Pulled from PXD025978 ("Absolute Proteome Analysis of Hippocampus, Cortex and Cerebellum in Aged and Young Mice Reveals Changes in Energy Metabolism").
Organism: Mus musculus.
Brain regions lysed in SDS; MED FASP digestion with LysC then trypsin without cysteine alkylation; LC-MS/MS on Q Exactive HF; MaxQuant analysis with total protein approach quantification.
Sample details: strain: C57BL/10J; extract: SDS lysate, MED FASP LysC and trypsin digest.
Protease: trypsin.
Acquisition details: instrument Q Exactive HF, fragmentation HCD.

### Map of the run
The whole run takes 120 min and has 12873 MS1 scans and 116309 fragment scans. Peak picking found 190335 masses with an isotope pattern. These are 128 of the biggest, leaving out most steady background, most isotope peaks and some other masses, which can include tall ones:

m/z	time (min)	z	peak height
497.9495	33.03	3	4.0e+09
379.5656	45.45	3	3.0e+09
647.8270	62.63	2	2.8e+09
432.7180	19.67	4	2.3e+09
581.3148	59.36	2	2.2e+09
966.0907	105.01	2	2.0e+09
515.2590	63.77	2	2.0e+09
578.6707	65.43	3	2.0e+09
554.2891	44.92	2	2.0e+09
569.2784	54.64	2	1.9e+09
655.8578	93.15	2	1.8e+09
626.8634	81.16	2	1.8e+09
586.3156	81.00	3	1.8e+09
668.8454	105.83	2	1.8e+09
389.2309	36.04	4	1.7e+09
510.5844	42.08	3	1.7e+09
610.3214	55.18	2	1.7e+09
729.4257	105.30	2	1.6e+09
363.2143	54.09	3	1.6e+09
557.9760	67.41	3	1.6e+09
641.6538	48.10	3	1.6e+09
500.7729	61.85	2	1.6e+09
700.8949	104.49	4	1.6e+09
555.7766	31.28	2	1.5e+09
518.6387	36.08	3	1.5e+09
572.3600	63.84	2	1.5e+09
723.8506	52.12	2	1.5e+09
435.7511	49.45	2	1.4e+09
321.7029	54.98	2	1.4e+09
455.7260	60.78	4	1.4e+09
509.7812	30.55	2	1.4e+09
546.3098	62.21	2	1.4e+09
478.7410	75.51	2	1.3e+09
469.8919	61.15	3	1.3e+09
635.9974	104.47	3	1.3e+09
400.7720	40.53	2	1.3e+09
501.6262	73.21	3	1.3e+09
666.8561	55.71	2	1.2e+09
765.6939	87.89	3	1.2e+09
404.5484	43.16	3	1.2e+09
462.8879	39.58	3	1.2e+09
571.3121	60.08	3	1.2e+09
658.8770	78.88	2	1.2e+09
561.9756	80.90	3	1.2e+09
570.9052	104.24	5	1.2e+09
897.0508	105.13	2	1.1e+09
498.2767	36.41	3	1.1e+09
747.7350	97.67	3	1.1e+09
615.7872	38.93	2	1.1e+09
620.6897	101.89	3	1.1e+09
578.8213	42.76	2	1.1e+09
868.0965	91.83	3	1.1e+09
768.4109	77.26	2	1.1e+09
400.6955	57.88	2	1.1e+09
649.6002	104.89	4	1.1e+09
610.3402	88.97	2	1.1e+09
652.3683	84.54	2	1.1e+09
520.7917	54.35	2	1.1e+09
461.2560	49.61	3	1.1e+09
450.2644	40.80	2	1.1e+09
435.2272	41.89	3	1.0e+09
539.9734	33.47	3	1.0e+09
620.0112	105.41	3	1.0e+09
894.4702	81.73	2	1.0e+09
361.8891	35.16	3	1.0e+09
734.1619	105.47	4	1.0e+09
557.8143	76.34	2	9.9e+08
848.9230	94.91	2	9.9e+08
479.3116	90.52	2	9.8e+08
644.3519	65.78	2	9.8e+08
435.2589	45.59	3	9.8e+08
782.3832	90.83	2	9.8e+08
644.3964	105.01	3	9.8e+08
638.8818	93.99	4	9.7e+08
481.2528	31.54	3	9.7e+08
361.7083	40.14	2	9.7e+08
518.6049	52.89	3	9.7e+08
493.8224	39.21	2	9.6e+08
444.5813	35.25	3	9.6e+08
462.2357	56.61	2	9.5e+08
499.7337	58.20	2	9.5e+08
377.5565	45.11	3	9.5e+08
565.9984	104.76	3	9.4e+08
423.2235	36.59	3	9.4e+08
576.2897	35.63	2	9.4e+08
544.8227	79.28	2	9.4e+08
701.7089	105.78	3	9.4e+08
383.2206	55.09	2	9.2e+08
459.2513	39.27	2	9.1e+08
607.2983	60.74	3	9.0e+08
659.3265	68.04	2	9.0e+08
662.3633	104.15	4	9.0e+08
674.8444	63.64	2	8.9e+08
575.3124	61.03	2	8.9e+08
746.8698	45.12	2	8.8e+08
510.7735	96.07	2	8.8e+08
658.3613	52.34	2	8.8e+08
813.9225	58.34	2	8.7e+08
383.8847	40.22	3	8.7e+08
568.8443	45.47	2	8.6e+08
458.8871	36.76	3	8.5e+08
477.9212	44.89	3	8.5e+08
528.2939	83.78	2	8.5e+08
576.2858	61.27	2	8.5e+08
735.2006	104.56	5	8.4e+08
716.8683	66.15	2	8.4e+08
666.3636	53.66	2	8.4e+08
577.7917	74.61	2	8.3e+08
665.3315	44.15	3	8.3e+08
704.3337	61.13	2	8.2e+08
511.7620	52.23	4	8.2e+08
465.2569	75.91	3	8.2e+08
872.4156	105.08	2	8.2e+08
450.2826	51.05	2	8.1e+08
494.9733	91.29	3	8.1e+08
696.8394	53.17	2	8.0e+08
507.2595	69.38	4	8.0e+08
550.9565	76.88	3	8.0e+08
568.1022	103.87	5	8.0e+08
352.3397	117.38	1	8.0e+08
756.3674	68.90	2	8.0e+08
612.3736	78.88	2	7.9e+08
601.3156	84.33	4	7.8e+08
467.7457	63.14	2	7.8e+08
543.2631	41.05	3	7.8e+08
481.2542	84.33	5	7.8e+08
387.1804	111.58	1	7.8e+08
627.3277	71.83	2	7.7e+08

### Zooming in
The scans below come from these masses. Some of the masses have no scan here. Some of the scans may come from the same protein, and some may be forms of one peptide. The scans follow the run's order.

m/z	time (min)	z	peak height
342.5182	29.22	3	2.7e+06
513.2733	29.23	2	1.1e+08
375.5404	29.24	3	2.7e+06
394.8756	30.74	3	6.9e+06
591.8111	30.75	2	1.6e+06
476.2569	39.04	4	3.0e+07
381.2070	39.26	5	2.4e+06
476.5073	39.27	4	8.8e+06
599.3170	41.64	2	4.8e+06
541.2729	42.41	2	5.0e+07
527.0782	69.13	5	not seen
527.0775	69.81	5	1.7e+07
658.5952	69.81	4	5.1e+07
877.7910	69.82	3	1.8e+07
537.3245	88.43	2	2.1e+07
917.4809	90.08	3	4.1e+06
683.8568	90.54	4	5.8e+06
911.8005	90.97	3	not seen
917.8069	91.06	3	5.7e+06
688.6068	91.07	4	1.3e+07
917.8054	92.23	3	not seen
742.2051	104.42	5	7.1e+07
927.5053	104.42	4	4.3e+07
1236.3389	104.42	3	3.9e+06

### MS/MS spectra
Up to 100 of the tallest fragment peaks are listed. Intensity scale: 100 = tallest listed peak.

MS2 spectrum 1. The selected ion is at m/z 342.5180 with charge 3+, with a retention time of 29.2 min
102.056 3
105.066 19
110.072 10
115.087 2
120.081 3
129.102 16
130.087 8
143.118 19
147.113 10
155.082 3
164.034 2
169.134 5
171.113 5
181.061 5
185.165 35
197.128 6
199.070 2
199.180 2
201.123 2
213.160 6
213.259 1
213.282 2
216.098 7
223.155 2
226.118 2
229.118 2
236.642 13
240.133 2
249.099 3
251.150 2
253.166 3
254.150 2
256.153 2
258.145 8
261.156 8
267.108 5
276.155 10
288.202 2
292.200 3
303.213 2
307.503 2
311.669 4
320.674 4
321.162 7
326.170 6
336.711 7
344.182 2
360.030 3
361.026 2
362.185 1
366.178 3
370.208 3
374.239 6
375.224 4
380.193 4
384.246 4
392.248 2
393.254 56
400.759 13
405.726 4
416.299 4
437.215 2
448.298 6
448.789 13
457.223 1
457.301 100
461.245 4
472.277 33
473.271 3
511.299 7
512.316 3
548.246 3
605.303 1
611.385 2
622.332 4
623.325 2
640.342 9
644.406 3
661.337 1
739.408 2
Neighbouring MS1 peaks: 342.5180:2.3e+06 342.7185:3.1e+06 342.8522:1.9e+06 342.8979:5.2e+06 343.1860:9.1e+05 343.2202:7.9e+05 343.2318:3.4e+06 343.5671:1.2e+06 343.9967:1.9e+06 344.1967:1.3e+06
Ion assignments:
m/z 147.113: y1 +K
m/z 261.156: y2 +N
m/z 374.239: y3 +I
m/z 511.299: y4 +H
m/z 256.153: y4^2+
m/z 640.342: y5 +E
m/z 320.674: y5^2+
m/z 739.408: y6 +V
m/z 370.208: y6^2+
m/z 405.726: y7^2+ +A
m/z 216.098: b2 +SQ
m/z 129.102: y1-H2O
m/z 130.087: y1-NH3
m/z 622.332: y5-H2O
m/z 311.669: y5-H2O^2+
m/z 461.245: y8-NH3^2+
m/z 199.070: b2-NH3
m/z 102.056: imm E
m/z 110.072: imm H
Sequence: SQAVEHINK (confidence 99%)

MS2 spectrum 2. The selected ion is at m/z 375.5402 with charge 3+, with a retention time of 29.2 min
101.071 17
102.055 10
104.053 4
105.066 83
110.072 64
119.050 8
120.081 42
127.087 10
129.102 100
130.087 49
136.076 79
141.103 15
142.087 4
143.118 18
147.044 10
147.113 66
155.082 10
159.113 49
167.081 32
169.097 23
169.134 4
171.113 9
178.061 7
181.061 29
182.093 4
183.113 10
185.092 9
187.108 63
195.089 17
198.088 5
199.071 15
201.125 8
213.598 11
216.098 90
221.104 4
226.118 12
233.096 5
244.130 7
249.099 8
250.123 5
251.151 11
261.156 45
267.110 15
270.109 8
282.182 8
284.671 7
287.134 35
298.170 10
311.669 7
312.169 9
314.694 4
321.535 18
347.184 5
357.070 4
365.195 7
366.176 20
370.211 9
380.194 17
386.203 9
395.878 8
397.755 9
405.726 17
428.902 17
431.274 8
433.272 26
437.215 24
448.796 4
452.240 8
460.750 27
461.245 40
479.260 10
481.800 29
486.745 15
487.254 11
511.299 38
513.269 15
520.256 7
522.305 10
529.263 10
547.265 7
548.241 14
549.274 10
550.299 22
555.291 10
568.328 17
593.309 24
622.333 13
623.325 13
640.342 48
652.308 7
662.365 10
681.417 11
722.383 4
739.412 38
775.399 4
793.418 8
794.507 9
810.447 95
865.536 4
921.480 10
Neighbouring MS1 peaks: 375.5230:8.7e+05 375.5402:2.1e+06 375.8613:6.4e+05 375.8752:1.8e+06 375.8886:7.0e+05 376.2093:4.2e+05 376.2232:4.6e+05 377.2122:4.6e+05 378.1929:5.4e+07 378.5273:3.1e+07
Relative to scan 1, this peptide measures about 99.07 Da heavier. The two peak together, so the shorter may have broken off the longer in the ion source. Shared peaks include scan 1's y1, y2, y4, y5, y6, y6^2+ and y7^2+.
Ion assignments:
m/z 147.113: y1 +K
m/z 261.156: y2 +N
m/z 511.299: y4 +HI
m/z 640.342: y5 +E
m/z 739.412: y6 +V
m/z 370.211: y6^2+
m/z 810.447: y7 +A
m/z 405.726: y7^2+
m/z 513.269: y9^2+ +SQ
m/z 187.108: b2 +VS
m/z 386.203: b4 +QA
m/z 129.102: y1-H2O
m/z 130.087: y1-NH3
m/z 244.130: y2-NH3
m/z 622.333: y5-H2O
m/z 311.669: y5-H2O^2+
m/z 722.383: y6-NH3
m/z 793.418: y7-NH3
m/z 921.480: y8-NH3
m/z 460.750: y8-H2O^2+
m/z 461.245: y8-NH3^2+
m/z 169.097: b2-H2O
m/z 159.113: a2
m/z 287.134: internal SQA
m/z 365.195: internal HIN
m/z 366.176: internal VEH
m/z 380.194: internal EHI
m/z 437.215: internal AVEH
m/z 479.260: internal VEHI
m/z 101.071: imm Q
m/z 102.055: imm E
m/z 110.072: imm H
Sequence: VSQAVEHINK (confidence 99%)

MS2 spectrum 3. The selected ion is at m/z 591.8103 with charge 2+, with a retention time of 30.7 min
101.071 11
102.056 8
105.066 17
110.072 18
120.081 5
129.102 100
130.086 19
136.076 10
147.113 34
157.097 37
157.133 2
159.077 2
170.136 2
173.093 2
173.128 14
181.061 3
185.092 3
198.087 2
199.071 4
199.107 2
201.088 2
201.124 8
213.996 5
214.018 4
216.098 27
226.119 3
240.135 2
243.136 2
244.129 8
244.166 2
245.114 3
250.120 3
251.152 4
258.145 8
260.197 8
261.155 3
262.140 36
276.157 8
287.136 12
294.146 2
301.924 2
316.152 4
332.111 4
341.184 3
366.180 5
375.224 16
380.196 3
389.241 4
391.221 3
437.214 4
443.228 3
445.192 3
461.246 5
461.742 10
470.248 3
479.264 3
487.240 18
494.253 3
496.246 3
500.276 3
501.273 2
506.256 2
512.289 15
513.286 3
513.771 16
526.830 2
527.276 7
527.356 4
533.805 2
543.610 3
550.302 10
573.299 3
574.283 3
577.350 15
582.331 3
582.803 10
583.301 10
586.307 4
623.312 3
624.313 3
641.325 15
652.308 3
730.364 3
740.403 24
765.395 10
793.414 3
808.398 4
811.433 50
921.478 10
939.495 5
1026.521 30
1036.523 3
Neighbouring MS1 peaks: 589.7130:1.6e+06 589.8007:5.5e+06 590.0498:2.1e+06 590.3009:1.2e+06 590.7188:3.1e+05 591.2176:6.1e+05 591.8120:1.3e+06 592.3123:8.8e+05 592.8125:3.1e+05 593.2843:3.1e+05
Ion assignments:
m/z 147.113: y1 +K
m/z 262.140: y2 +N(+0.98)
m/z 375.224: y3 +I
m/z 512.289: y4 +H
m/z 641.325: y5 +E
m/z 740.403: y6 +V
m/z 811.433: y7 +A
m/z 939.495: y8 +Q
m/z 470.248: y8^2+
m/z 1026.521: y9 +S
m/z 513.771: y9^2+
m/z 157.097: b2 +GV
m/z 244.129: b3 +S
m/z 443.228: b5 +QA
m/z 808.398: b8 +VEH
m/z 921.478: b9 +I
m/z 461.246: b9^2+
m/z 1036.523: b10 +N(+0.98)
m/z 130.086: y1-NH3
m/z 245.114: y2-NH3
m/z 623.312: y5-H2O
m/z 793.414: y7-H2O
m/z 461.742: y8-NH3^2+
m/z 226.119: b3-H2O
m/z 129.102: a2
m/z 582.803: precursor-H2O^2+
m/z 583.301: precursor-NH3^2+
m/z 198.087: internal SQ-H2O
m/z 216.098: internal SQ
m/z 251.152: internal HI
m/z 287.136: internal SQA
m/z 366.180: internal VEH
m/z 380.196: internal EHI
m/z 437.214: internal AVEH
m/z 479.264: internal VEHI
m/z 101.071: imm Q
m/z 102.056: imm E
m/z 110.072: imm H
Sequence: GVSQAVEHIN(+0.98)K (confidence 99%)

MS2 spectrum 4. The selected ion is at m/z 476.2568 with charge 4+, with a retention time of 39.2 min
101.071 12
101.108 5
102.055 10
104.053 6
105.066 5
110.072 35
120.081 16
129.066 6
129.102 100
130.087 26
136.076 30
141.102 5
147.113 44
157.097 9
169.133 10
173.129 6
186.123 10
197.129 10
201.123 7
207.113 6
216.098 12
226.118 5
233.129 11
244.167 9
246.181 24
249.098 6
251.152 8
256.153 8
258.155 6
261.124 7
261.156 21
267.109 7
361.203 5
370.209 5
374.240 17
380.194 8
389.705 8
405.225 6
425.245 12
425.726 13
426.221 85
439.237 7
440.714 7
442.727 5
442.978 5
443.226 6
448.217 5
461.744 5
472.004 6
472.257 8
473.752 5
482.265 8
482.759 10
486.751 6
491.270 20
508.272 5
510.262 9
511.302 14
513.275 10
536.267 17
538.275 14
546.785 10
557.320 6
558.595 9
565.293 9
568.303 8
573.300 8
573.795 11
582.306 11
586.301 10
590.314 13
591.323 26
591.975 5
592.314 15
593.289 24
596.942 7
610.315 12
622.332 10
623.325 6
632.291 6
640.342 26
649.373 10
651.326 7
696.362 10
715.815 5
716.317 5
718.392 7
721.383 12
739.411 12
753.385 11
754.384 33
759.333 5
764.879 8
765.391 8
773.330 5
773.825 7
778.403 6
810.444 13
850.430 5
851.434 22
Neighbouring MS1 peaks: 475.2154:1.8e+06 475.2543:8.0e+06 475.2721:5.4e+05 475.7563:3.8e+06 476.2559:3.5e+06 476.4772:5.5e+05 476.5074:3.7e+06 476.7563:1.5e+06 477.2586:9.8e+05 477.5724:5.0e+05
Relative to scan 2, the neutral mass is about 777.40 Da heavier. Recurring here: that scan's y1, y2, y4, y5, y6, y6^2+, y7 and y9^2+.
Ion assignments:
m/z 147.113: y1 +K
m/z 261.156: y2 +N
m/z 374.240: y3 +I
m/z 511.302: y4 +H
m/z 256.153: y4^2+
m/z 640.342: y5 +E
m/z 739.411: y6 +V
m/z 370.209: y6^2+
m/z 810.444: y7 +A
m/z 513.275: y9^2+ +SQ
m/z 591.323: y11^2+ +GV
m/z 258.155: b2 +TR
m/z 405.225: b3 +F
m/z 536.267: b4 +M
m/z 593.289: b5 +G
m/z 721.383: b6 +K
m/z 778.403: b7 +G
m/z 389.705: b7^2+
m/z 439.237: b8^2+ +V
m/z 482.759: b9^2+ +S
m/z 546.785: b10^2+ +Q
m/z 582.306: b11^2+ +A
m/z 696.362: b13^2+ +VE
m/z 510.262: b14^3+ +H
m/z 129.102: y1-H2O
m/z 130.087: y1-NH3
m/z 622.332: y5-H2O
m/z 361.203: y6-H2O^2+
m/z 473.752: b9-H2O^2+
m/z 538.275: b10-NH3^2+
m/z 573.300: b11-H2O^2+
m/z 573.795: b11-NH3^2+
m/z 508.272: a4
m/z 565.293: a5
m/z 472.004: precursor-NH3^4+
m/z 380.194: internal EHI
m/z 101.071: imm Q
m/z 101.108: imm K
m/z 102.055: imm E
m/z 104.053: imm M
m/z 110.072: imm H
m/z 120.081: imm F
m/z 472.257: precursor-NH3^4+ M+1
Sequence: TRFMGKGVSQAVEHINK (confidence 99%)

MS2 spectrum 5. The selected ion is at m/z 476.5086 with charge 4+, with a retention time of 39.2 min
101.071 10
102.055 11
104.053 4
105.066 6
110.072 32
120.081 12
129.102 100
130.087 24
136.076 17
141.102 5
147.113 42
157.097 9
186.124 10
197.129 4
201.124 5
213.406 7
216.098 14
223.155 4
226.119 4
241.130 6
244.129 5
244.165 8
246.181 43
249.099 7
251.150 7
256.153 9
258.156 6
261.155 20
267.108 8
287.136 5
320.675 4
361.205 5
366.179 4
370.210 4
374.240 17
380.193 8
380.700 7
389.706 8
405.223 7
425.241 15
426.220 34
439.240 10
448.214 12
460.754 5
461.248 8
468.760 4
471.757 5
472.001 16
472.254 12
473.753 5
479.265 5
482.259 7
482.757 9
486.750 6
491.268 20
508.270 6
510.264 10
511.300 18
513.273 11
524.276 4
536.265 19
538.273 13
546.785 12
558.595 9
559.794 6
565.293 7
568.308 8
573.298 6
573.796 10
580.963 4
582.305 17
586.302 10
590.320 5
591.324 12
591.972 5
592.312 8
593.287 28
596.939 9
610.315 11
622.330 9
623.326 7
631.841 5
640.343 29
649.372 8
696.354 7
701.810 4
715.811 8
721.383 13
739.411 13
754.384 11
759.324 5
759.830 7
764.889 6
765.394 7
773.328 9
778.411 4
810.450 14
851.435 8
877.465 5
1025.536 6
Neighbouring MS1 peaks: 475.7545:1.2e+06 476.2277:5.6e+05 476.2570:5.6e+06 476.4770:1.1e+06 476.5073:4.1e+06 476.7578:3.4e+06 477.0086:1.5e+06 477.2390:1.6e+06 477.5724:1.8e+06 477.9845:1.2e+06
Ion assignments:
m/z 147.113: y1 +K
m/z 261.155: y2 +N
m/z 374.240: y3 +I
m/z 511.300: y4 +H
m/z 256.153: y4^2+
m/z 640.343: y5 +E
m/z 320.675: y5^2+
m/z 739.411: y6 +V
m/z 370.210: y6^2+
m/z 810.450: y7 +A
m/z 1025.536: y9 +SQ
m/z 513.273: y9^2+
m/z 591.324: y11^2+ +GV
m/z 258.156: b2 +TR
m/z 405.223: b3 +F
m/z 536.265: b4 +M
m/z 593.287: b5 +G
m/z 721.383: b6 +K
m/z 241.130: b6^3+
m/z 778.411: b7 +G
m/z 389.706: b7^2+
m/z 877.465: b8 +V
m/z 439.240: b8^2+
m/z 482.757: b9^2+ +S
m/z 546.785: b10^2+ +Q
m/z 582.305: b11^2+ +A
m/z 631.841: b12^2+ +V
m/z 696.354: b13^2+ +E
m/z 764.889: b14^2+ +H
m/z 510.264: b14^3+
m/z 129.102: y1-H2O
m/z 130.087: y1-NH3
m/z 244.129: y2-NH3
m/z 622.330: y5-H2O
m/z 361.205: y6-H2O^2+
m/z 460.754: y8-H2O^2+
m/z 461.248: y8-NH3^2+
m/z 380.700: b7-H2O^2+
m/z 473.753: b9-H2O^2+
m/z 538.273: b10-NH3^2+
m/z 573.298: b11-H2O^2+
m/z 573.796: b11-NH3^2+
m/z 508.270: a4
m/z 565.293: a5
m/z 471.757: precursor-H2O^4+
m/z 472.001: precursor-NH3^4+
m/z 157.097: internal GV
m/z 186.124: internal GK
m/z 216.098: internal SQ
m/z 223.155: internal HI-CO
m/z 249.099: internal EH-H2O
m/z 251.150: internal HI
m/z 267.108: internal EH
m/z 287.136: internal SQA
m/z 366.179: internal VEH
m/z 380.193: internal EHI
m/z 479.265: internal VEHI
m/z 101.071: imm Q
m/z 102.055: imm E
m/z 104.053: imm M
m/z 110.072: imm H
m/z 120.081: imm F
m/z 472.254: precursor-NH3^4+ M+1
m/z 765.394: b14^2+ M+1
Sequence: TRFMGKGVSQAVEHINK with an M+1 precursor (confidence 99%)

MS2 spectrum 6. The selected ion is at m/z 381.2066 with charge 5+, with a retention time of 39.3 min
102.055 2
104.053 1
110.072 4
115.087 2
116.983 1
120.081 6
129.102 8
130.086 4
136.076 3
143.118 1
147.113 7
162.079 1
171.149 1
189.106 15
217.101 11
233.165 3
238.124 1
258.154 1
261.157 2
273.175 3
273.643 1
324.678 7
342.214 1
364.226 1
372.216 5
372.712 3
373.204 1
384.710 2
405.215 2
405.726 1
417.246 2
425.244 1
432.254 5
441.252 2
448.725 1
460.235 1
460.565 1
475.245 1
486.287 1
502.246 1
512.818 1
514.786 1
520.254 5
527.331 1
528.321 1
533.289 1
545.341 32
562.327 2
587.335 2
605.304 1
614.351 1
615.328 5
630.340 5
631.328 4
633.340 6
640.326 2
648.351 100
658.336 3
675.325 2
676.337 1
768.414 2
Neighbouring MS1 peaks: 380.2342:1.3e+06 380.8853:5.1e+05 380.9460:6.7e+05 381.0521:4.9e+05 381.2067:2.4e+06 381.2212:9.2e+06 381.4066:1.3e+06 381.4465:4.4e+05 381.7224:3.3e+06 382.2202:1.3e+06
Same neutral mass as scan 4, at another charge and at about the same time. The peaks in common include that scan's b2, y1 and y2.
Ion assignments:
m/z 147.113: y1 +K
m/z 261.157: y2 +N
m/z 405.726: y7^2+
m/z 258.154: b2 +TR
m/z 129.102: y1-H2O
m/z 130.086: y1-NH3
m/z 102.055: imm E
m/z 104.053: imm M
m/z 110.072: imm H
m/z 120.081: imm F
Sequence: TRFMGKGVSQAVEHINK (confidence 90%)

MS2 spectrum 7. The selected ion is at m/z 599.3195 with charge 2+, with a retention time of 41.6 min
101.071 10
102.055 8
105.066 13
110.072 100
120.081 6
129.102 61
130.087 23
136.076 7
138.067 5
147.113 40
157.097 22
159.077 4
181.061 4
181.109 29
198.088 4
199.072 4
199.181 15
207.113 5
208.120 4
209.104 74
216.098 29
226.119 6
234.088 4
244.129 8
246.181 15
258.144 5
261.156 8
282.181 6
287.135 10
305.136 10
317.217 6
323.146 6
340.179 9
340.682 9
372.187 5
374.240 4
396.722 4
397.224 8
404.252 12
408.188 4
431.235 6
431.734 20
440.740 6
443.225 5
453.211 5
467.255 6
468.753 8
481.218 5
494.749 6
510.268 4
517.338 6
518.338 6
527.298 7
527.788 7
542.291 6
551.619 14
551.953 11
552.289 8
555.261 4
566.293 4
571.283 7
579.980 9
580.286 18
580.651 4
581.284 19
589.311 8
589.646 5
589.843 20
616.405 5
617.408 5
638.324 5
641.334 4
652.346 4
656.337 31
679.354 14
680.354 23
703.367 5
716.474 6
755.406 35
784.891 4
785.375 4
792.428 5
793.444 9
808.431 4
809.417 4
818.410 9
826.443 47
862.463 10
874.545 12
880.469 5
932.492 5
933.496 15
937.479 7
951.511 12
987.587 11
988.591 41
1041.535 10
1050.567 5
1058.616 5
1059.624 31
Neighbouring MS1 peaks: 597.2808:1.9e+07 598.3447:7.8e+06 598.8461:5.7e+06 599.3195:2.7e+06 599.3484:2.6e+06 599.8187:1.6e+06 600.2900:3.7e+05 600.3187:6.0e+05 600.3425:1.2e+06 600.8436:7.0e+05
Compared with scan 3, the neutral mass is about 15.02 Da heavier. The peaks in common include scan 3's b2, b3, b5 and y1. Shifted by that mass: scan 3's y4 to 527.298, y5 to 656.337, y6 to 755.406, y7 to 826.443, y9 to 1041.535.
Ion assignments:
m/z 147.113: y1 +K
m/z 261.156: y2 +N
m/z 374.240: y3 +I
m/z 527.298: y4 +H(+15.99)
m/z 656.337: y5 +E
m/z 755.406: y6 +V
m/z 826.443: y7 +A
m/z 1041.535: y9 +SQ
m/z 157.097: b2 +GV
m/z 244.129: b3 +S
m/z 372.187: b4 +Q
m/z 443.225: b5 +A
m/z 542.291: b6 +V
m/z 937.479: b9 +EH(+15.99)I
m/z 130.087: y1-NH3
m/z 510.268: y4-NH3
m/z 638.324: y5-H2O
m/z 808.431: y7-H2O
m/z 809.417: y7-NH3
m/z 468.753: y8-H2O^2+
m/z 226.119: b3-H2O
m/z 129.102: a2
m/z 287.135: internal SQA
m/z 453.211: internal AVEH(+15.99)
m/z 101.071: imm Q
m/z 102.055: imm E
m/z 110.072: imm H
Sequence: GVSQAVEH(+15.99)INK (confidence 90%)

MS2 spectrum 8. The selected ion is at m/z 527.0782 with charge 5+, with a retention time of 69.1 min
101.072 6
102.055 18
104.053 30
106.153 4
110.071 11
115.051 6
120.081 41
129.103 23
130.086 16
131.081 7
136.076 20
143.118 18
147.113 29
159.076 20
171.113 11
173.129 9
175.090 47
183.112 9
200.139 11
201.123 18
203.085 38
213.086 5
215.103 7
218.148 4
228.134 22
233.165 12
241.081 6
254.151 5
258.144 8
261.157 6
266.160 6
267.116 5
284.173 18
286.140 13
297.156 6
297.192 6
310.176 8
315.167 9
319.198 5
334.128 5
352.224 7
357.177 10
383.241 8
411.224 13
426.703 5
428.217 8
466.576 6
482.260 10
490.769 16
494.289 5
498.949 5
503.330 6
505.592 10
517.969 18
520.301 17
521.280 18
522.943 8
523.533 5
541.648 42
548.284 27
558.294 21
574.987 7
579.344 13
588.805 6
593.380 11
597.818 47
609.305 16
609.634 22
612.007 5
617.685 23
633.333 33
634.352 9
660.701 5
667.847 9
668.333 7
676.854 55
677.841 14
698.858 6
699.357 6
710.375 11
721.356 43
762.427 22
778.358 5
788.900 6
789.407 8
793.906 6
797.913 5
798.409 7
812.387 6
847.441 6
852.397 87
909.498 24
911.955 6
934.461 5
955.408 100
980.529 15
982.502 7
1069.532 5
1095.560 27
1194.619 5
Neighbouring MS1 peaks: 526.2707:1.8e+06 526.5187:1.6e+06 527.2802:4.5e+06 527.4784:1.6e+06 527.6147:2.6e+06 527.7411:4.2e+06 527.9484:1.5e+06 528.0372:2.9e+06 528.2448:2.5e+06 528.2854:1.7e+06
Ion assignments:
m/z 147.113: y1 +K
m/z 218.148: y2 +A
m/z 319.198: y3 +T
m/z 482.260: y4 +Y
m/z 710.375: y6 +DL
m/z 982.502: b8
m/z 1069.532: b9 +S
m/z 698.858: b12^2+ +RGN
m/z 797.913: b14^2+ +PT
m/z 847.441: b15^2+ +V
m/z 911.955: b16^2+ +E
m/z 129.103: y1-H2O
m/z 130.086: y1-NH3
m/z 200.139: y2-H2O
m/z 201.123: y2-NH3
m/z 633.333: b11-NH3^2+
m/z 788.900: b14-H2O^2+
m/z 789.407: b14-NH3^2+
m/z 102.055: imm E
m/z 110.071: imm H
m/z 120.081: imm F
m/z 136.076: imm Y
m/z 699.357: b12^2+ M+1
m/z 798.409: b14^2+ M+1
Sequence: IHAREIFDSRGNPTVEVDLYTAK (confidence 99%)
Probably mixed in: GGLSAVDAFEIHVHK (3+), giving b2 115.051, b3 228.134, y2 284.173, b4 315.167, y3 383.241, y4 520.301, y6 762.427, y7 909.498, y8 980.529, y9 1095.560, y10 1194.619

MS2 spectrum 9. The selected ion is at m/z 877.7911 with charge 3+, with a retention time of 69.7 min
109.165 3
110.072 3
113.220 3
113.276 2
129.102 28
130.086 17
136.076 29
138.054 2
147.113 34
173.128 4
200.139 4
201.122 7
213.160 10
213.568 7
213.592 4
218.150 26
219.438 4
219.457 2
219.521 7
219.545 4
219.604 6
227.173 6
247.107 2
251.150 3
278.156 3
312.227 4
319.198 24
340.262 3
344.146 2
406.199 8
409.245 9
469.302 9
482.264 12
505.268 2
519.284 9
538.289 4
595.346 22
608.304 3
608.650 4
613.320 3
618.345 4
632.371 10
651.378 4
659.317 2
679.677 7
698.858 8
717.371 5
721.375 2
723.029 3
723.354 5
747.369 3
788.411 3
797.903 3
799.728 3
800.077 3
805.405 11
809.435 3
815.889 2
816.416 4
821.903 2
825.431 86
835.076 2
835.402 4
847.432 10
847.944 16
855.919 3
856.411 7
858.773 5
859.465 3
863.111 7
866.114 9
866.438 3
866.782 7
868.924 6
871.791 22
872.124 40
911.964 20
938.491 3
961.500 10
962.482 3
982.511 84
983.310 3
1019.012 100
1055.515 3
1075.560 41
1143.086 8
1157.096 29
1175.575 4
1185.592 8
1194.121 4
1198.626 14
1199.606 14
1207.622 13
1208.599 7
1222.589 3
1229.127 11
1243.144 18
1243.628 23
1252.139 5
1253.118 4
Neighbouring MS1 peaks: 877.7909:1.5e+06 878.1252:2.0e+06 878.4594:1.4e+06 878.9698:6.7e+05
The same neutral mass as scan 8, in a different charge state. Recurring here: scan 8's b12^2+, b14^2+, b15^2+, b16^2+, y1, y2, y3 and y4.
Ion assignments:
m/z 147.113: y1 +K
m/z 218.150: y2 +A
m/z 319.198: y3 +T
m/z 482.264: y4 +Y
m/z 595.346: y5 +L
m/z 809.435: y7 +VD
m/z 938.491: y8 +E
m/z 519.284: y9^2+ +V
m/z 825.431: y15^2+
m/z 251.150: b2 +IH
m/z 982.511: b8
m/z 613.320: b10^2+ +SR
m/z 698.858: b12^2+ +GN
m/z 747.369: b13^2+ +P
m/z 797.903: b14^2+ +T
m/z 847.432: b15^2+ +V
m/z 911.964: b16^2+ +E
m/z 961.500: b17^2+ +V
m/z 1019.012: b18^2+ +D
m/z 1075.560: b19^2+ +L
m/z 1157.096: b20^2+ +Y
m/z 1207.622: b21^2+ +T
m/z 1243.144: b22^2+ +A
m/z 129.102: y1-H2O
m/z 130.086: y1-NH3
m/z 200.139: y2-H2O
m/z 201.122: y2-NH3
m/z 816.416: y15-H2O^2+
m/z 1208.599: b10-NH3
m/z 1198.626: b21-H2O^2+
m/z 871.791: precursor-H2O^3+
m/z 872.124: precursor-NH3^3+
m/z 344.146: internal EVD
m/z 110.072: imm H
m/z 136.076: imm Y
Sequence: IHAREIFDSRGNPTVEVDLYTAK (confidence 99%)

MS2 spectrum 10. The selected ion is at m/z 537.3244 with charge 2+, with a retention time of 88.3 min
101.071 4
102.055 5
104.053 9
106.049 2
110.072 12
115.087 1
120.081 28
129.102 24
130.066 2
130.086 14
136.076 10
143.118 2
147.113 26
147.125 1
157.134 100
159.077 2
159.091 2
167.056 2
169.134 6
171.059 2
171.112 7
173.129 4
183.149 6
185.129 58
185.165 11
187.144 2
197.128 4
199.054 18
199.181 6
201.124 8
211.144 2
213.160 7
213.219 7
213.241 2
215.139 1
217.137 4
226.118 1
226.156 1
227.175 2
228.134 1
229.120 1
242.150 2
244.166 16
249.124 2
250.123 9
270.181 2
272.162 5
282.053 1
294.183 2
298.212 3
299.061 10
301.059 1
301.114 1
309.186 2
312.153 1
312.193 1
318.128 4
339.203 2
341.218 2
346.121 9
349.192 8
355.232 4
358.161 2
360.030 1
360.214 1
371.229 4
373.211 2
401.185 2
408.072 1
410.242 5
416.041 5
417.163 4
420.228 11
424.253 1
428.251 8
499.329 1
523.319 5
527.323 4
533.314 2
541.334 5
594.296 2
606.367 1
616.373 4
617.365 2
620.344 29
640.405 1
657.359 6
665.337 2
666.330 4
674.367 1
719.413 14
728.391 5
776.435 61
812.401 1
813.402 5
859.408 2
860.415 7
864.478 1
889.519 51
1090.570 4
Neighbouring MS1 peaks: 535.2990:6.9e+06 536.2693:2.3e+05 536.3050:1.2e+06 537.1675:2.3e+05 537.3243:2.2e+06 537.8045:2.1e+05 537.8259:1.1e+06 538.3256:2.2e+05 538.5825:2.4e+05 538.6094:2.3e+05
Ion assignments:
m/z 147.113: y1 +K
m/z 250.123: y2 +C
m/z 349.192: y3 +V
m/z 420.228: y4 +A
m/z 533.314: y5 +L
m/z 620.344: y6 +S
m/z 719.413: y7 +V
m/z 360.214: y7^2+
m/z 776.435: y8 +G
m/z 889.519: y9 +L
m/z 185.129: b2 +AI
m/z 298.212: b3 +L
m/z 355.232: b4 +G
m/z 541.334: b6 +VS
m/z 129.102: y1-H2O
m/z 130.086: y1-NH3
m/z 523.319: b6-H2O
m/z 157.134: a2
m/z 143.118: internal LG-CO
m/z 171.112: internal LG
m/z 173.129: internal SL-CO
m/z 199.181: internal IL-CO
m/z 201.124: internal SL
m/z 227.175: internal IL
m/z 270.181: internal LGV
m/z 272.162: internal SLA
m/z 371.229: internal VSLA
Sequence: AILGVSLAVCK (confidence 99%)

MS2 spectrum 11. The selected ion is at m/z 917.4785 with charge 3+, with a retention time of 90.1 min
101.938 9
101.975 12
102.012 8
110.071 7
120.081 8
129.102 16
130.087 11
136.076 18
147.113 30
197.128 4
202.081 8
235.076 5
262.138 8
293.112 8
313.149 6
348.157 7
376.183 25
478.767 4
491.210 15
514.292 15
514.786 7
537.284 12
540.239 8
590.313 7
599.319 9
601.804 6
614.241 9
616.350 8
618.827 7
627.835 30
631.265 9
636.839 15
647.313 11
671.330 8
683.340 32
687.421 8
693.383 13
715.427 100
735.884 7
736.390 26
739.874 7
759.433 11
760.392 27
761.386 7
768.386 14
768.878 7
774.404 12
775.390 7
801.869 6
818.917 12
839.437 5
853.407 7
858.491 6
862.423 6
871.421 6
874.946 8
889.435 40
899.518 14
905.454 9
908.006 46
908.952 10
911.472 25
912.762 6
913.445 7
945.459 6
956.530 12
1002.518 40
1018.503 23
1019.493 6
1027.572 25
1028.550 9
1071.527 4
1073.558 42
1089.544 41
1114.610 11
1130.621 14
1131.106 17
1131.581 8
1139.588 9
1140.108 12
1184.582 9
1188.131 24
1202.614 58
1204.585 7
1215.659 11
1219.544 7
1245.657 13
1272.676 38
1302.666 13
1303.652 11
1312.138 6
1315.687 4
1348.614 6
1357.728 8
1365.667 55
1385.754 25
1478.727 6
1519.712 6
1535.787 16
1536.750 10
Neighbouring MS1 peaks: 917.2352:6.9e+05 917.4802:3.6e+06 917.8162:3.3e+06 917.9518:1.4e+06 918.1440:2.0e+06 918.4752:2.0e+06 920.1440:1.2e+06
Ion assignments:
m/z 147.113: y1 +K
m/z 262.138: y2 +D
m/z 376.183: y3 +N
m/z 491.210: y4 +D
m/z 647.313: y5 +R
m/z 760.392: y6 +L
m/z 889.435: y7 +E
m/z 1002.518: y8 +L
m/z 1073.558: y9 +A
m/z 537.284: y9^2+
m/z 1202.614: y10 +E
m/z 601.804: y10^2+
m/z 1365.667: y11 +Y
m/z 683.340: y11^2+
m/z 1478.727: y12 +I
m/z 739.874: y12^2+
m/z 1535.787: y13 +G
m/z 768.386: y13^2+
m/z 818.917: y14^2+ +T
m/z 862.423: y15^2+ +S
m/z 1018.503: y19^2+
m/z 616.350: b6
m/z 715.427: b7 +V
m/z 899.518: b9 +PS
m/z 956.530: b10 +G
m/z 478.767: b10^2+
m/z 1027.572: b11 +A
m/z 514.292: b11^2+
m/z 1114.610: b12 +S
m/z 1215.659: b13 +T
m/z 1272.676: b14 +G
m/z 636.839: b14^2+
m/z 1385.754: b15 +I
m/z 693.383: b15^2+
m/z 839.437: b17^2+ +YE
m/z 874.946: b18^2+ +A
m/z 1130.621: b22^2+
m/z 1188.131: b23^2+ +D
m/z 1302.666: b25^2+ +ND
m/z 129.102: y1-H2O
m/z 130.087: y1-NH3
m/z 871.421: y7-H2O
m/z 1184.582: y10-H2O
m/z 1348.614: y11-NH3
m/z 853.407: y15-H2O^2+
m/z 599.319: b6-NH3
m/z 627.835: b14-H2O^2+
m/z 911.472: precursor-H2O^3+
m/z 197.128: internal VP
m/z 293.112: internal YE
m/z 313.149: internal PSGA
m/z 120.081: imm F
m/z 136.076: imm Y
Sequence: GLFRAAVPSGASTGIYEALELRDNDK (confidence 99%)

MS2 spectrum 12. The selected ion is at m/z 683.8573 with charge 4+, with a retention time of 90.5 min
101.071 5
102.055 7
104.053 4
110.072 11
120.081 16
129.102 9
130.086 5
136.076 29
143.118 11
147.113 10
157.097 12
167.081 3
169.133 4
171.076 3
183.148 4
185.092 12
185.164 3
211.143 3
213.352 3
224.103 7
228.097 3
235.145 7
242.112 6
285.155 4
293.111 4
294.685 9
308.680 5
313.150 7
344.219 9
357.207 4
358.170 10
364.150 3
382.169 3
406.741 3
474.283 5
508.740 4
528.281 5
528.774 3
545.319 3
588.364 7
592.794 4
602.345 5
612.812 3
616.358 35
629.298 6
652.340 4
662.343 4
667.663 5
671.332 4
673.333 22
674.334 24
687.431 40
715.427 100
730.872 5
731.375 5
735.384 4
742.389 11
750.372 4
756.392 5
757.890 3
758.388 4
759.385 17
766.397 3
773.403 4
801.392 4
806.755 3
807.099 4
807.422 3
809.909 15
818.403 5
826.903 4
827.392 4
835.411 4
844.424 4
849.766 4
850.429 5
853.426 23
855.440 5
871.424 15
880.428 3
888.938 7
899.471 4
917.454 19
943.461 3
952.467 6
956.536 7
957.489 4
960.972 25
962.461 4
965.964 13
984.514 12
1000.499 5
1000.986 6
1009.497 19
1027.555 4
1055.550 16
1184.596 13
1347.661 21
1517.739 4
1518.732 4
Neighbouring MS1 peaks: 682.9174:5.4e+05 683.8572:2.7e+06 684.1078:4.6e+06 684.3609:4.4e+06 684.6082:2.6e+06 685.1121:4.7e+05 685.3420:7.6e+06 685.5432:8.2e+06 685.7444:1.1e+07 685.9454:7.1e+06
Against scan 11, the neutral mass is about 18.01 Da lighter. Shared peaks include that scan's b6, b7, b10, b11 and y1. Moved by the same mass: scan 11's y3 to 358.170, y5 to 629.298, y6 to 742.389, y7 to 871.424, y8 to 984.514.
Ion assignments:
m/z 147.113: y1 +K
m/z 358.170: y3 +ND(-18.01)
m/z 629.298: y5 +RD
m/z 742.389: y6 +L
m/z 871.424: y7 +E
m/z 984.514: y8 +L
m/z 1055.550: y9 +A
m/z 528.281: y9^2+
m/z 1184.596: y10 +E
m/z 592.794: y10^2+
m/z 1347.661: y11 +Y
m/z 674.334: y11^2+
m/z 730.872: y12^2+ +I
m/z 1517.739: y13 +G
m/z 759.385: y13^2+
m/z 809.909: y14^2+ +T
m/z 853.426: y15^2+ +S
m/z 888.938: y16^2+ +A
m/z 917.454: y17^2+ +G
m/z 960.972: y18^2+ +S
m/z 1009.497: y19^2+ +P
m/z 673.333: y19^3+
m/z 474.283: b4
m/z 545.319: b5 +A
m/z 616.358: b6 +A
m/z 308.680: b6^2+
m/z 715.427: b7 +V
m/z 406.741: b8^2+ +P
m/z 956.536: b10 +SG
m/z 1027.555: b11 +A
m/z 129.102: y1-H2O
m/z 130.086: y1-NH3
m/z 171.076: y3-NH3^2+
m/z 228.097: y4-H2O^2+
m/z 750.372: y13-H2O^2+
m/z 801.392: y14-NH3^2+
m/z 844.424: y15-H2O^2+
m/z 880.428: y16-NH3^2+
m/z 952.467: y18-NH3^2+
m/z 1000.499: y19-H2O^2+
m/z 1000.986: y19-NH3^2+
m/z 766.397: b16-NH3^2+
m/z 143.118: a2
m/z 588.364: a6
m/z 687.431: a7
m/z 157.097: internal PS-CO
m/z 167.081: internal PS-H2O
m/z 185.092: internal PS
m/z 224.103: internal PSG-H2O
m/z 242.112: internal PSG
m/z 293.111: internal YE
m/z 313.150: internal PSGA
m/z 364.150: internal YEA
m/z 102.055: imm E
m/z 120.081: imm F
m/z 136.076: imm Y
m/z 731.375: y12^2+ M+1
m/z 1518.732: y13 M+1
Sequence: GLFRAAVPSGASTGIYEALELRDND(-18.01)K (confidence 65%); alternatively GLFRAAVPSGASTGIYEALELRD(-18.01)NDK (confidence 20%)
Localization is not certain.

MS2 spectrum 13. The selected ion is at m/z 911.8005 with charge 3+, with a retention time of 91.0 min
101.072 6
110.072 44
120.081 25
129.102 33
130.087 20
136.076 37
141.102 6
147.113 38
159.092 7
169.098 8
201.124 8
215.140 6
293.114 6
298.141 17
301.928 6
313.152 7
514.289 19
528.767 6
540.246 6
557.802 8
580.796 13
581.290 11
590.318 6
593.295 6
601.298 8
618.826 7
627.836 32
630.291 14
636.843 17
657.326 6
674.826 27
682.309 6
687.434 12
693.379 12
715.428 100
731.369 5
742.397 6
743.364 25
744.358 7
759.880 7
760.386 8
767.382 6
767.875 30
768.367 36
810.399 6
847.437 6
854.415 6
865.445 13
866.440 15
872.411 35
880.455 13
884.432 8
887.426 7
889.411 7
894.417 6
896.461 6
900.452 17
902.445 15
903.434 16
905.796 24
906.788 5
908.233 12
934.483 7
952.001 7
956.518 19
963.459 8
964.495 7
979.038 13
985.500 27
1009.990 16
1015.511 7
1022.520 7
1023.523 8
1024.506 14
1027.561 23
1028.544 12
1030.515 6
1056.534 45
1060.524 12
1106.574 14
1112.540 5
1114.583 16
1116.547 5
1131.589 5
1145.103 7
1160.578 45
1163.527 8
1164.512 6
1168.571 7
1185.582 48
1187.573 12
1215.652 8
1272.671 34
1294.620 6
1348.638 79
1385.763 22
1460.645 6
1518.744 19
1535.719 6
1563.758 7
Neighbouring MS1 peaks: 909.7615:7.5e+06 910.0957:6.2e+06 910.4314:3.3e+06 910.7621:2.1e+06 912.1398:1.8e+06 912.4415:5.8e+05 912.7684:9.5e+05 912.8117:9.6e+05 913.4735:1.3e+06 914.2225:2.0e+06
Relative to scan 11, the neutral mass is about 17.03 Da lighter. Shared peaks include that scan's b11, b11^2+, b13, b14, b14^2+, b15, b15^2+ and y1. Moved by the same mass: scan 11's y5 to 630.291, y6 to 743.364, y7 to 872.411, y8 to 985.500, y9 to 1056.534.
Ion assignments:
m/z 147.113: y1 +K
m/z 630.291: y5
m/z 743.364: y6 +L
m/z 872.411: y7 +E
m/z 985.500: y8 +L
m/z 1056.534: y9 +A
m/z 528.767: y9^2+
m/z 1185.582: y10 +E
m/z 593.295: y10^2+
m/z 1348.638: y11 +Y
m/z 674.826: y11^2+
m/z 731.369: y12^2+ +I
m/z 1518.744: y13 +G
m/z 759.880: y13^2+
m/z 810.399: y14^2+ +T
m/z 1009.990: y19^2+
m/z 715.428: b7
m/z 956.518: b10 +PSG
m/z 1027.561: b11 +A
m/z 514.289: b11^2+
m/z 1114.583: b12 +S
m/z 557.802: b12^2+
m/z 1215.652: b13 +T
m/z 1272.671: b14 +G
m/z 636.843: b14^2+
m/z 1385.763: b15 +I
m/z 693.379: b15^2+
m/z 129.102: y1-H2O
m/z 130.087: y1-NH3
m/z 854.415: y7-H2O
m/z 1168.571: y10-NH3
m/z 627.836: b14-H2O^2+
m/z 866.440: b18-NH3^2+
m/z 687.434: a7
m/z 905.796: precursor-H2O^3+
m/z 293.114: internal YE
m/z 313.152: internal PSGA
m/z 120.081: imm F
m/z 136.076: imm Y
m/z 760.386: y13^2+ M+1
Sequence: GLFRAAVPSGASTGIYEALELRDN(-17.03)DK (confidence 70%)

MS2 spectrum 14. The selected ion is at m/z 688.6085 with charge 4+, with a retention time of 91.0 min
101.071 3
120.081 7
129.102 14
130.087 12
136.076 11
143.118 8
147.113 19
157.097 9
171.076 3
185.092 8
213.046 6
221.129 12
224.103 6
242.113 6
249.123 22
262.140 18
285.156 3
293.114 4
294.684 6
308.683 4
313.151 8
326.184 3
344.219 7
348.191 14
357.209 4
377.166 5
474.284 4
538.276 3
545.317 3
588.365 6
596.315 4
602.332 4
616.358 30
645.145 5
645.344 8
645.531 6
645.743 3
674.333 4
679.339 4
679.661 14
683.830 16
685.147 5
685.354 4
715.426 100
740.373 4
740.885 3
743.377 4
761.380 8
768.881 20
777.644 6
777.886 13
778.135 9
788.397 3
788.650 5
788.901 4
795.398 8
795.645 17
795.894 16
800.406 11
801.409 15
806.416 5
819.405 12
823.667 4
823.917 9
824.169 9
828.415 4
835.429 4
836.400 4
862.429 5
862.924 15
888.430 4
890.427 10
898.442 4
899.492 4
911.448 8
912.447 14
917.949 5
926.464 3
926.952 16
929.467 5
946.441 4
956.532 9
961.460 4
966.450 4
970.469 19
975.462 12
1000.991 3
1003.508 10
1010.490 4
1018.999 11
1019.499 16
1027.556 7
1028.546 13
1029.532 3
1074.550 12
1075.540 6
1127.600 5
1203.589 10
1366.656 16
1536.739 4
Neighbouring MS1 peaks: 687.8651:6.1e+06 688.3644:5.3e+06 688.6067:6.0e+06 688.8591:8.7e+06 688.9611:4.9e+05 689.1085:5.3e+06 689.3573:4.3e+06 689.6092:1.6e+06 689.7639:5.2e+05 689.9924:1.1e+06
Against scan 11, the neutral mass is about 0.99 Da heavier. The peaks in common include scan 11's b6, b7, b10, y1 and y2. Shifted by that mass: scan 11's y3 to 377.166, y6 to 761.380, y7 to 890.427, y8 to 1003.508, y9 to 1074.550.
Ion assignments:
m/z 147.113: y1 +K
m/z 262.140: y2 +D
m/z 377.166: y3 +N(+0.98)
m/z 761.380: y6 +LRD
m/z 890.427: y7 +E
m/z 1003.508: y8 +L
m/z 1074.550: y9 +A
m/z 1203.589: y10 +E
m/z 1366.656: y11 +Y
m/z 683.830: y11^2+
m/z 740.373: y12^2+ +I
m/z 768.881: y13^2+ +G
m/z 819.405: y14^2+ +T
m/z 862.924: y15^2+ +S
m/z 898.442: y16^2+ +A
m/z 926.952: y17^2+ +G
m/z 970.469: y18^2+ +S
m/z 1018.999: y19^2+ +P
m/z 679.661: y19^3+
m/z 474.284: b4
m/z 545.317: b5 +A
m/z 616.358: b6 +A
m/z 308.683: b6^2+
m/z 715.426: b7 +V
m/z 956.532: b10 +PSG
m/z 129.102: y1-H2O
m/z 130.087: y1-NH3
m/z 743.377: y6-H2O
m/z 917.949: y17-H2O^2+
m/z 961.460: y18-H2O^2+
m/z 1010.490: y19-NH3^2+
m/z 143.118: a2
m/z 588.365: a6
m/z 157.097: internal PS-CO
m/z 185.092: internal PS
m/z 224.103: internal PSG-H2O
m/z 242.113: internal PSG
m/z 293.114: internal YE
m/z 313.151: internal PSGA
m/z 120.081: imm F
m/z 136.076: imm Y
m/z 1019.499: y19^2+ M+1
Sequence: GLFRAAVPSGASTGIYEALELRDN(+0.98)DK (confidence 98%)

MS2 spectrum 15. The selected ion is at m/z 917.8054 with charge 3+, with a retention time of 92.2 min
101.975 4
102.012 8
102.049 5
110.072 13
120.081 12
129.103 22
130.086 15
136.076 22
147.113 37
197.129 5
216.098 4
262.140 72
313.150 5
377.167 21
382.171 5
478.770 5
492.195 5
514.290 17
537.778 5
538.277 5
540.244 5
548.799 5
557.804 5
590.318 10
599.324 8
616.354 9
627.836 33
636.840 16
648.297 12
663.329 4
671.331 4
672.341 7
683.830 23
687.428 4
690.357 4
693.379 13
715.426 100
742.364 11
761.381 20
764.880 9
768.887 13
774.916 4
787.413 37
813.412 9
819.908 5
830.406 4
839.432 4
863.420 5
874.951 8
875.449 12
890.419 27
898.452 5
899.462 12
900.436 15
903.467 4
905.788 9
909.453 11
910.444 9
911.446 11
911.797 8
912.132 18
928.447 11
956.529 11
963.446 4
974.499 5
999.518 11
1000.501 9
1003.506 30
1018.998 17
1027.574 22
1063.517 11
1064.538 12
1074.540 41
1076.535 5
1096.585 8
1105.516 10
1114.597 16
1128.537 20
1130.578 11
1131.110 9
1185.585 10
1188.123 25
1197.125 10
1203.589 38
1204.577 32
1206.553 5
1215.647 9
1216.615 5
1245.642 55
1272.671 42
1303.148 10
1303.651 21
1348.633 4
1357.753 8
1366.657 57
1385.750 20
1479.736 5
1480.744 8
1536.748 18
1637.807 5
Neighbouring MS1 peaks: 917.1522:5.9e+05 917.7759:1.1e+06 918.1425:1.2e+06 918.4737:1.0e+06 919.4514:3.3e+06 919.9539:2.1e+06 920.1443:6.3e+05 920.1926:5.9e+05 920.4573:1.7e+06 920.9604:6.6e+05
The same neutral mass as scan 14, at another charge. Shared peaks include that scan's y8, y9, y10, y11, y11^2+, y13^2+, y16^2+ and y19^2+.
Ion assignments:
m/z 147.113: y1 +K
m/z 262.140: y2 +D
m/z 377.167: y3 +N(+0.98)
m/z 492.195: y4 +D
m/z 648.297: y5 +R
m/z 761.381: y6 +L
m/z 890.419: y7 +E
m/z 1003.506: y8 +L
m/z 1074.540: y9 +A
m/z 537.778: y9^2+
m/z 1203.589: y10 +E
m/z 1366.657: y11 +Y
m/z 683.830: y11^2+
m/z 1479.736: y12 +I
m/z 1536.748: y13 +G
m/z 768.887: y13^2+
m/z 1637.807: y14 +T
m/z 898.452: y16^2+ +AS
m/z 1018.998: y19^2+ +PSG
m/z 616.354: b6
m/z 715.426: b7 +V
m/z 956.529: b10 +PSG
m/z 478.770: b10^2+
m/z 1027.574: b11 +A
m/z 514.290: b11^2+
m/z 1114.597: b12 +S
m/z 557.804: b12^2+
m/z 1215.647: b13 +T
m/z 1272.671: b14 +G
m/z 636.840: b14^2+
m/z 1385.750: b15 +I
m/z 693.379: b15^2+
m/z 774.916: b16^2+ +Y
m/z 839.432: b17^2+ +E
m/z 874.951: b18^2+ +A
m/z 1188.123: b23^2+
m/z 1245.642: b24^2+ +N(+0.98)
m/z 1303.148: b25^2+ +D
m/z 129.103: y1-H2O
m/z 130.086: y1-NH3
m/z 1185.585: y10-H2O
m/z 1348.633: y11-H2O
m/z 1130.578: y22-H2O^2+
m/z 599.324: b6-NH3
m/z 1096.585: b12-H2O
m/z 548.799: b12-H2O^2+
m/z 627.836: b14-H2O^2+
m/z 687.428: a7
m/z 1357.753: a15
m/z 911.797: precursor-H2O^3+
m/z 912.132: precursor-NH3^3+
m/z 197.129: internal VP
m/z 216.098: internal SGA
m/z 313.150: internal PSGA
m/z 120.081: imm F
m/z 136.076: imm Y
m/z 538.277: y9^2+ M+1
m/z 875.449: b18^2+ M+1
m/z 1303.651: b25^2+ M+1
m/z 1480.744: y12 M+1
Sequence: GLFRAAVPSGASTGIYEALELRDN(+0.98)DK (confidence 99%)

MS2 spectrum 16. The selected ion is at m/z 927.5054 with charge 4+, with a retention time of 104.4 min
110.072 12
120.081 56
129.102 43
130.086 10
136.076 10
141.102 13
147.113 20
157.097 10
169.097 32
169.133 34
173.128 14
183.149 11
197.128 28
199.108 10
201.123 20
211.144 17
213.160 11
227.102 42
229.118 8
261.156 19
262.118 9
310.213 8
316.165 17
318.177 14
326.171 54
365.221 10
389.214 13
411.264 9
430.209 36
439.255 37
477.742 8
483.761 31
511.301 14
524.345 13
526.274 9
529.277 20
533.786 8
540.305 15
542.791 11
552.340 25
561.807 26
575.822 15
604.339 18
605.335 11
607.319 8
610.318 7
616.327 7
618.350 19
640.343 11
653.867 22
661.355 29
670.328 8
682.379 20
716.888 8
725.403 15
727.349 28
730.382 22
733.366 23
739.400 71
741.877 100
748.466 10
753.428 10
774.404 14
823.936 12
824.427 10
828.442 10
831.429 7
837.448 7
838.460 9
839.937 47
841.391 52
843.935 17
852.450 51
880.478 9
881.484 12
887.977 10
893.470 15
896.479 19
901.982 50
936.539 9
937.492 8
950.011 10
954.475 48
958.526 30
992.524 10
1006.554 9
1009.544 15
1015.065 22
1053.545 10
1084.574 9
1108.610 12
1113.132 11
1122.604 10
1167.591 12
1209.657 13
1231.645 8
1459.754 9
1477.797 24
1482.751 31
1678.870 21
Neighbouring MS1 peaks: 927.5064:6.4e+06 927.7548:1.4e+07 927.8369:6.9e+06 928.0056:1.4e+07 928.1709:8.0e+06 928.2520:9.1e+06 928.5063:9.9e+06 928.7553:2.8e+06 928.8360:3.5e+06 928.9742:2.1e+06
Ion assignments:
m/z 147.113: y1 +K
m/z 261.156: y2 +N
m/z 318.177: y3 +G
m/z 389.214: y4 +A
m/z 526.274: y5 +H
m/z 670.328: y7 +GS
m/z 727.349: y8 +G
m/z 841.391: y9 +N
m/z 954.475: y10 +I
m/z 477.742: y10^2+
m/z 1053.545: y11 +V
m/z 1167.591: y12 +N
m/z 1482.751: y15 +PAF
m/z 741.877: y15^2+
m/z 1678.870: y17 +PV
m/z 839.937: y17^2+
m/z 896.479: y18^2+ +L
m/z 157.097: b2 +GV
m/z 936.539: b8
m/z 1122.604: b10 +AD
m/z 561.807: b10^2+
m/z 618.350: b11^2+ +L
m/z 653.867: b12^2+ +A
m/z 682.379: b13^2+ +G
m/z 1477.797: b14 +N
m/z 739.400: b14^2+
m/z 852.450: b16^2+ +PE
m/z 901.982: b17^2+ +V
m/z 958.526: b18^2+ +I
m/z 1015.065: b19^2+ +L
m/z 1113.132: b21^2+ +PV
m/z 130.086: y1-NH3
m/z 733.366: y15-NH3^2+
m/z 831.429: y17-NH3^2+
m/z 843.935: b16-NH3^2+
m/z 893.470: b17-NH3^2+
m/z 950.011: b18-NH3^2+
m/z 1006.554: b19-NH3^2+
m/z 129.102: a2
m/z 141.102: internal PA-CO
m/z 169.097: internal PA
m/z 169.133: internal VP-CO
m/z 183.149: internal PL-CO
m/z 197.128: internal VP
m/z 199.108: internal PE-CO
m/z 201.123: internal DL-CO
m/z 211.144: internal PL
m/z 213.160: internal VI
m/z 227.102: internal PE
m/z 229.118: internal DL
m/z 262.118: internal FN
m/z 310.213: internal VPL
m/z 316.165: internal PAF
m/z 326.171: internal PEV
m/z 365.221: internal PVPA
m/z 430.209: internal PAFN
m/z 439.255: internal PEVI
m/z 529.277: internal PAFNV
m/z 552.340: internal PEVIL
m/z 110.072: imm H
m/z 120.081: imm F
m/z 136.076: imm Y
Sequence: GVPLYRHIADLAGNPEVILPVPAFNVINGGSHAGNK (confidence 99%)

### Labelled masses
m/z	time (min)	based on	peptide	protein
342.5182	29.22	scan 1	SQAVEHINK	Eno1
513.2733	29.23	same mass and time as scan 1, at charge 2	SQAVEHINK	Eno1
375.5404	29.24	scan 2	VSQAVEHINK	Eno1
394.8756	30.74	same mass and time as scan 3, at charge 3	GVSQAVEHIN(+0.98)K	Eno1
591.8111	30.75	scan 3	GVSQAVEHIN(+0.98)K	Eno1
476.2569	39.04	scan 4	TRFMGKGVSQAVEHINK	Eno1
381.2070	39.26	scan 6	TRFMGKGVSQAVEHINK	Eno1
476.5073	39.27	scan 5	TRFMGKGVSQAVEHINK with an M+1 precursor	Eno1
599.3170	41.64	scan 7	GVSQAVEH(+15.99)INK	Eno1
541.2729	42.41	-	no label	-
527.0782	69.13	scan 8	IHAREIFDSRGNPTVEVDLYTAK	Eno1
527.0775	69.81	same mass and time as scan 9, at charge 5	IHAREIFDSRGNPTVEVDLYTAK	Eno1
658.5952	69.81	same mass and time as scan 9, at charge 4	IHAREIFDSRGNPTVEVDLYTAK	Eno1
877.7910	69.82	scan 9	IHAREIFDSRGNPTVEVDLYTAK	Eno1
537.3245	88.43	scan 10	AILGVSLAVCK	Eno1 (or a close relative)
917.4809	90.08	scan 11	GLFRAAVPSGASTGIYEALELRDNDK	Eno1
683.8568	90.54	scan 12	GLFRAAVPSGASTGIYEALELRDND(-18.01)K (site uncertain)	Eno1
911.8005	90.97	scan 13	GLFRAAVPSGASTGIYEALELRDN(-17.03)DK (uncertain)	Eno1, if the peptide is right
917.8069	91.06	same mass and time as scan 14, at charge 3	GLFRAAVPSGASTGIYEALELRDN(+0.98)DK	Eno1
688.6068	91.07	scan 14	GLFRAAVPSGASTGIYEALELRDN(+0.98)DK	Eno1
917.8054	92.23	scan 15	GLFRAAVPSGASTGIYEALELRDN(+0.98)DK	Eno1
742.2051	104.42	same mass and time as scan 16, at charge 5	GVPLYRHIADLAGNPEVILPVPAFNVINGGSHAGNK	Eno1
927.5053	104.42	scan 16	GVPLYRHIADLAGNPEVILPVPAFNVINGGSHAGNK	Eno1
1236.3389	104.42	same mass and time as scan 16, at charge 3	GVPLYRHIADLAGNPEVILPVPAFNVINGGSHAGNK	Eno1

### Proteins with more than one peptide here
- Scans 1, 2, 3, 4, 5, 6, 7, 8, 9, 10, 11, 12, 14, 15 and 16: 8 peptides of Alpha-enolase (Eno1, P17182). These scans cover residues 6-71, 110-120 and 127-162 of its 434 residues. 1 of the peptides could also come from a close relative. Scan 13 may belong here too.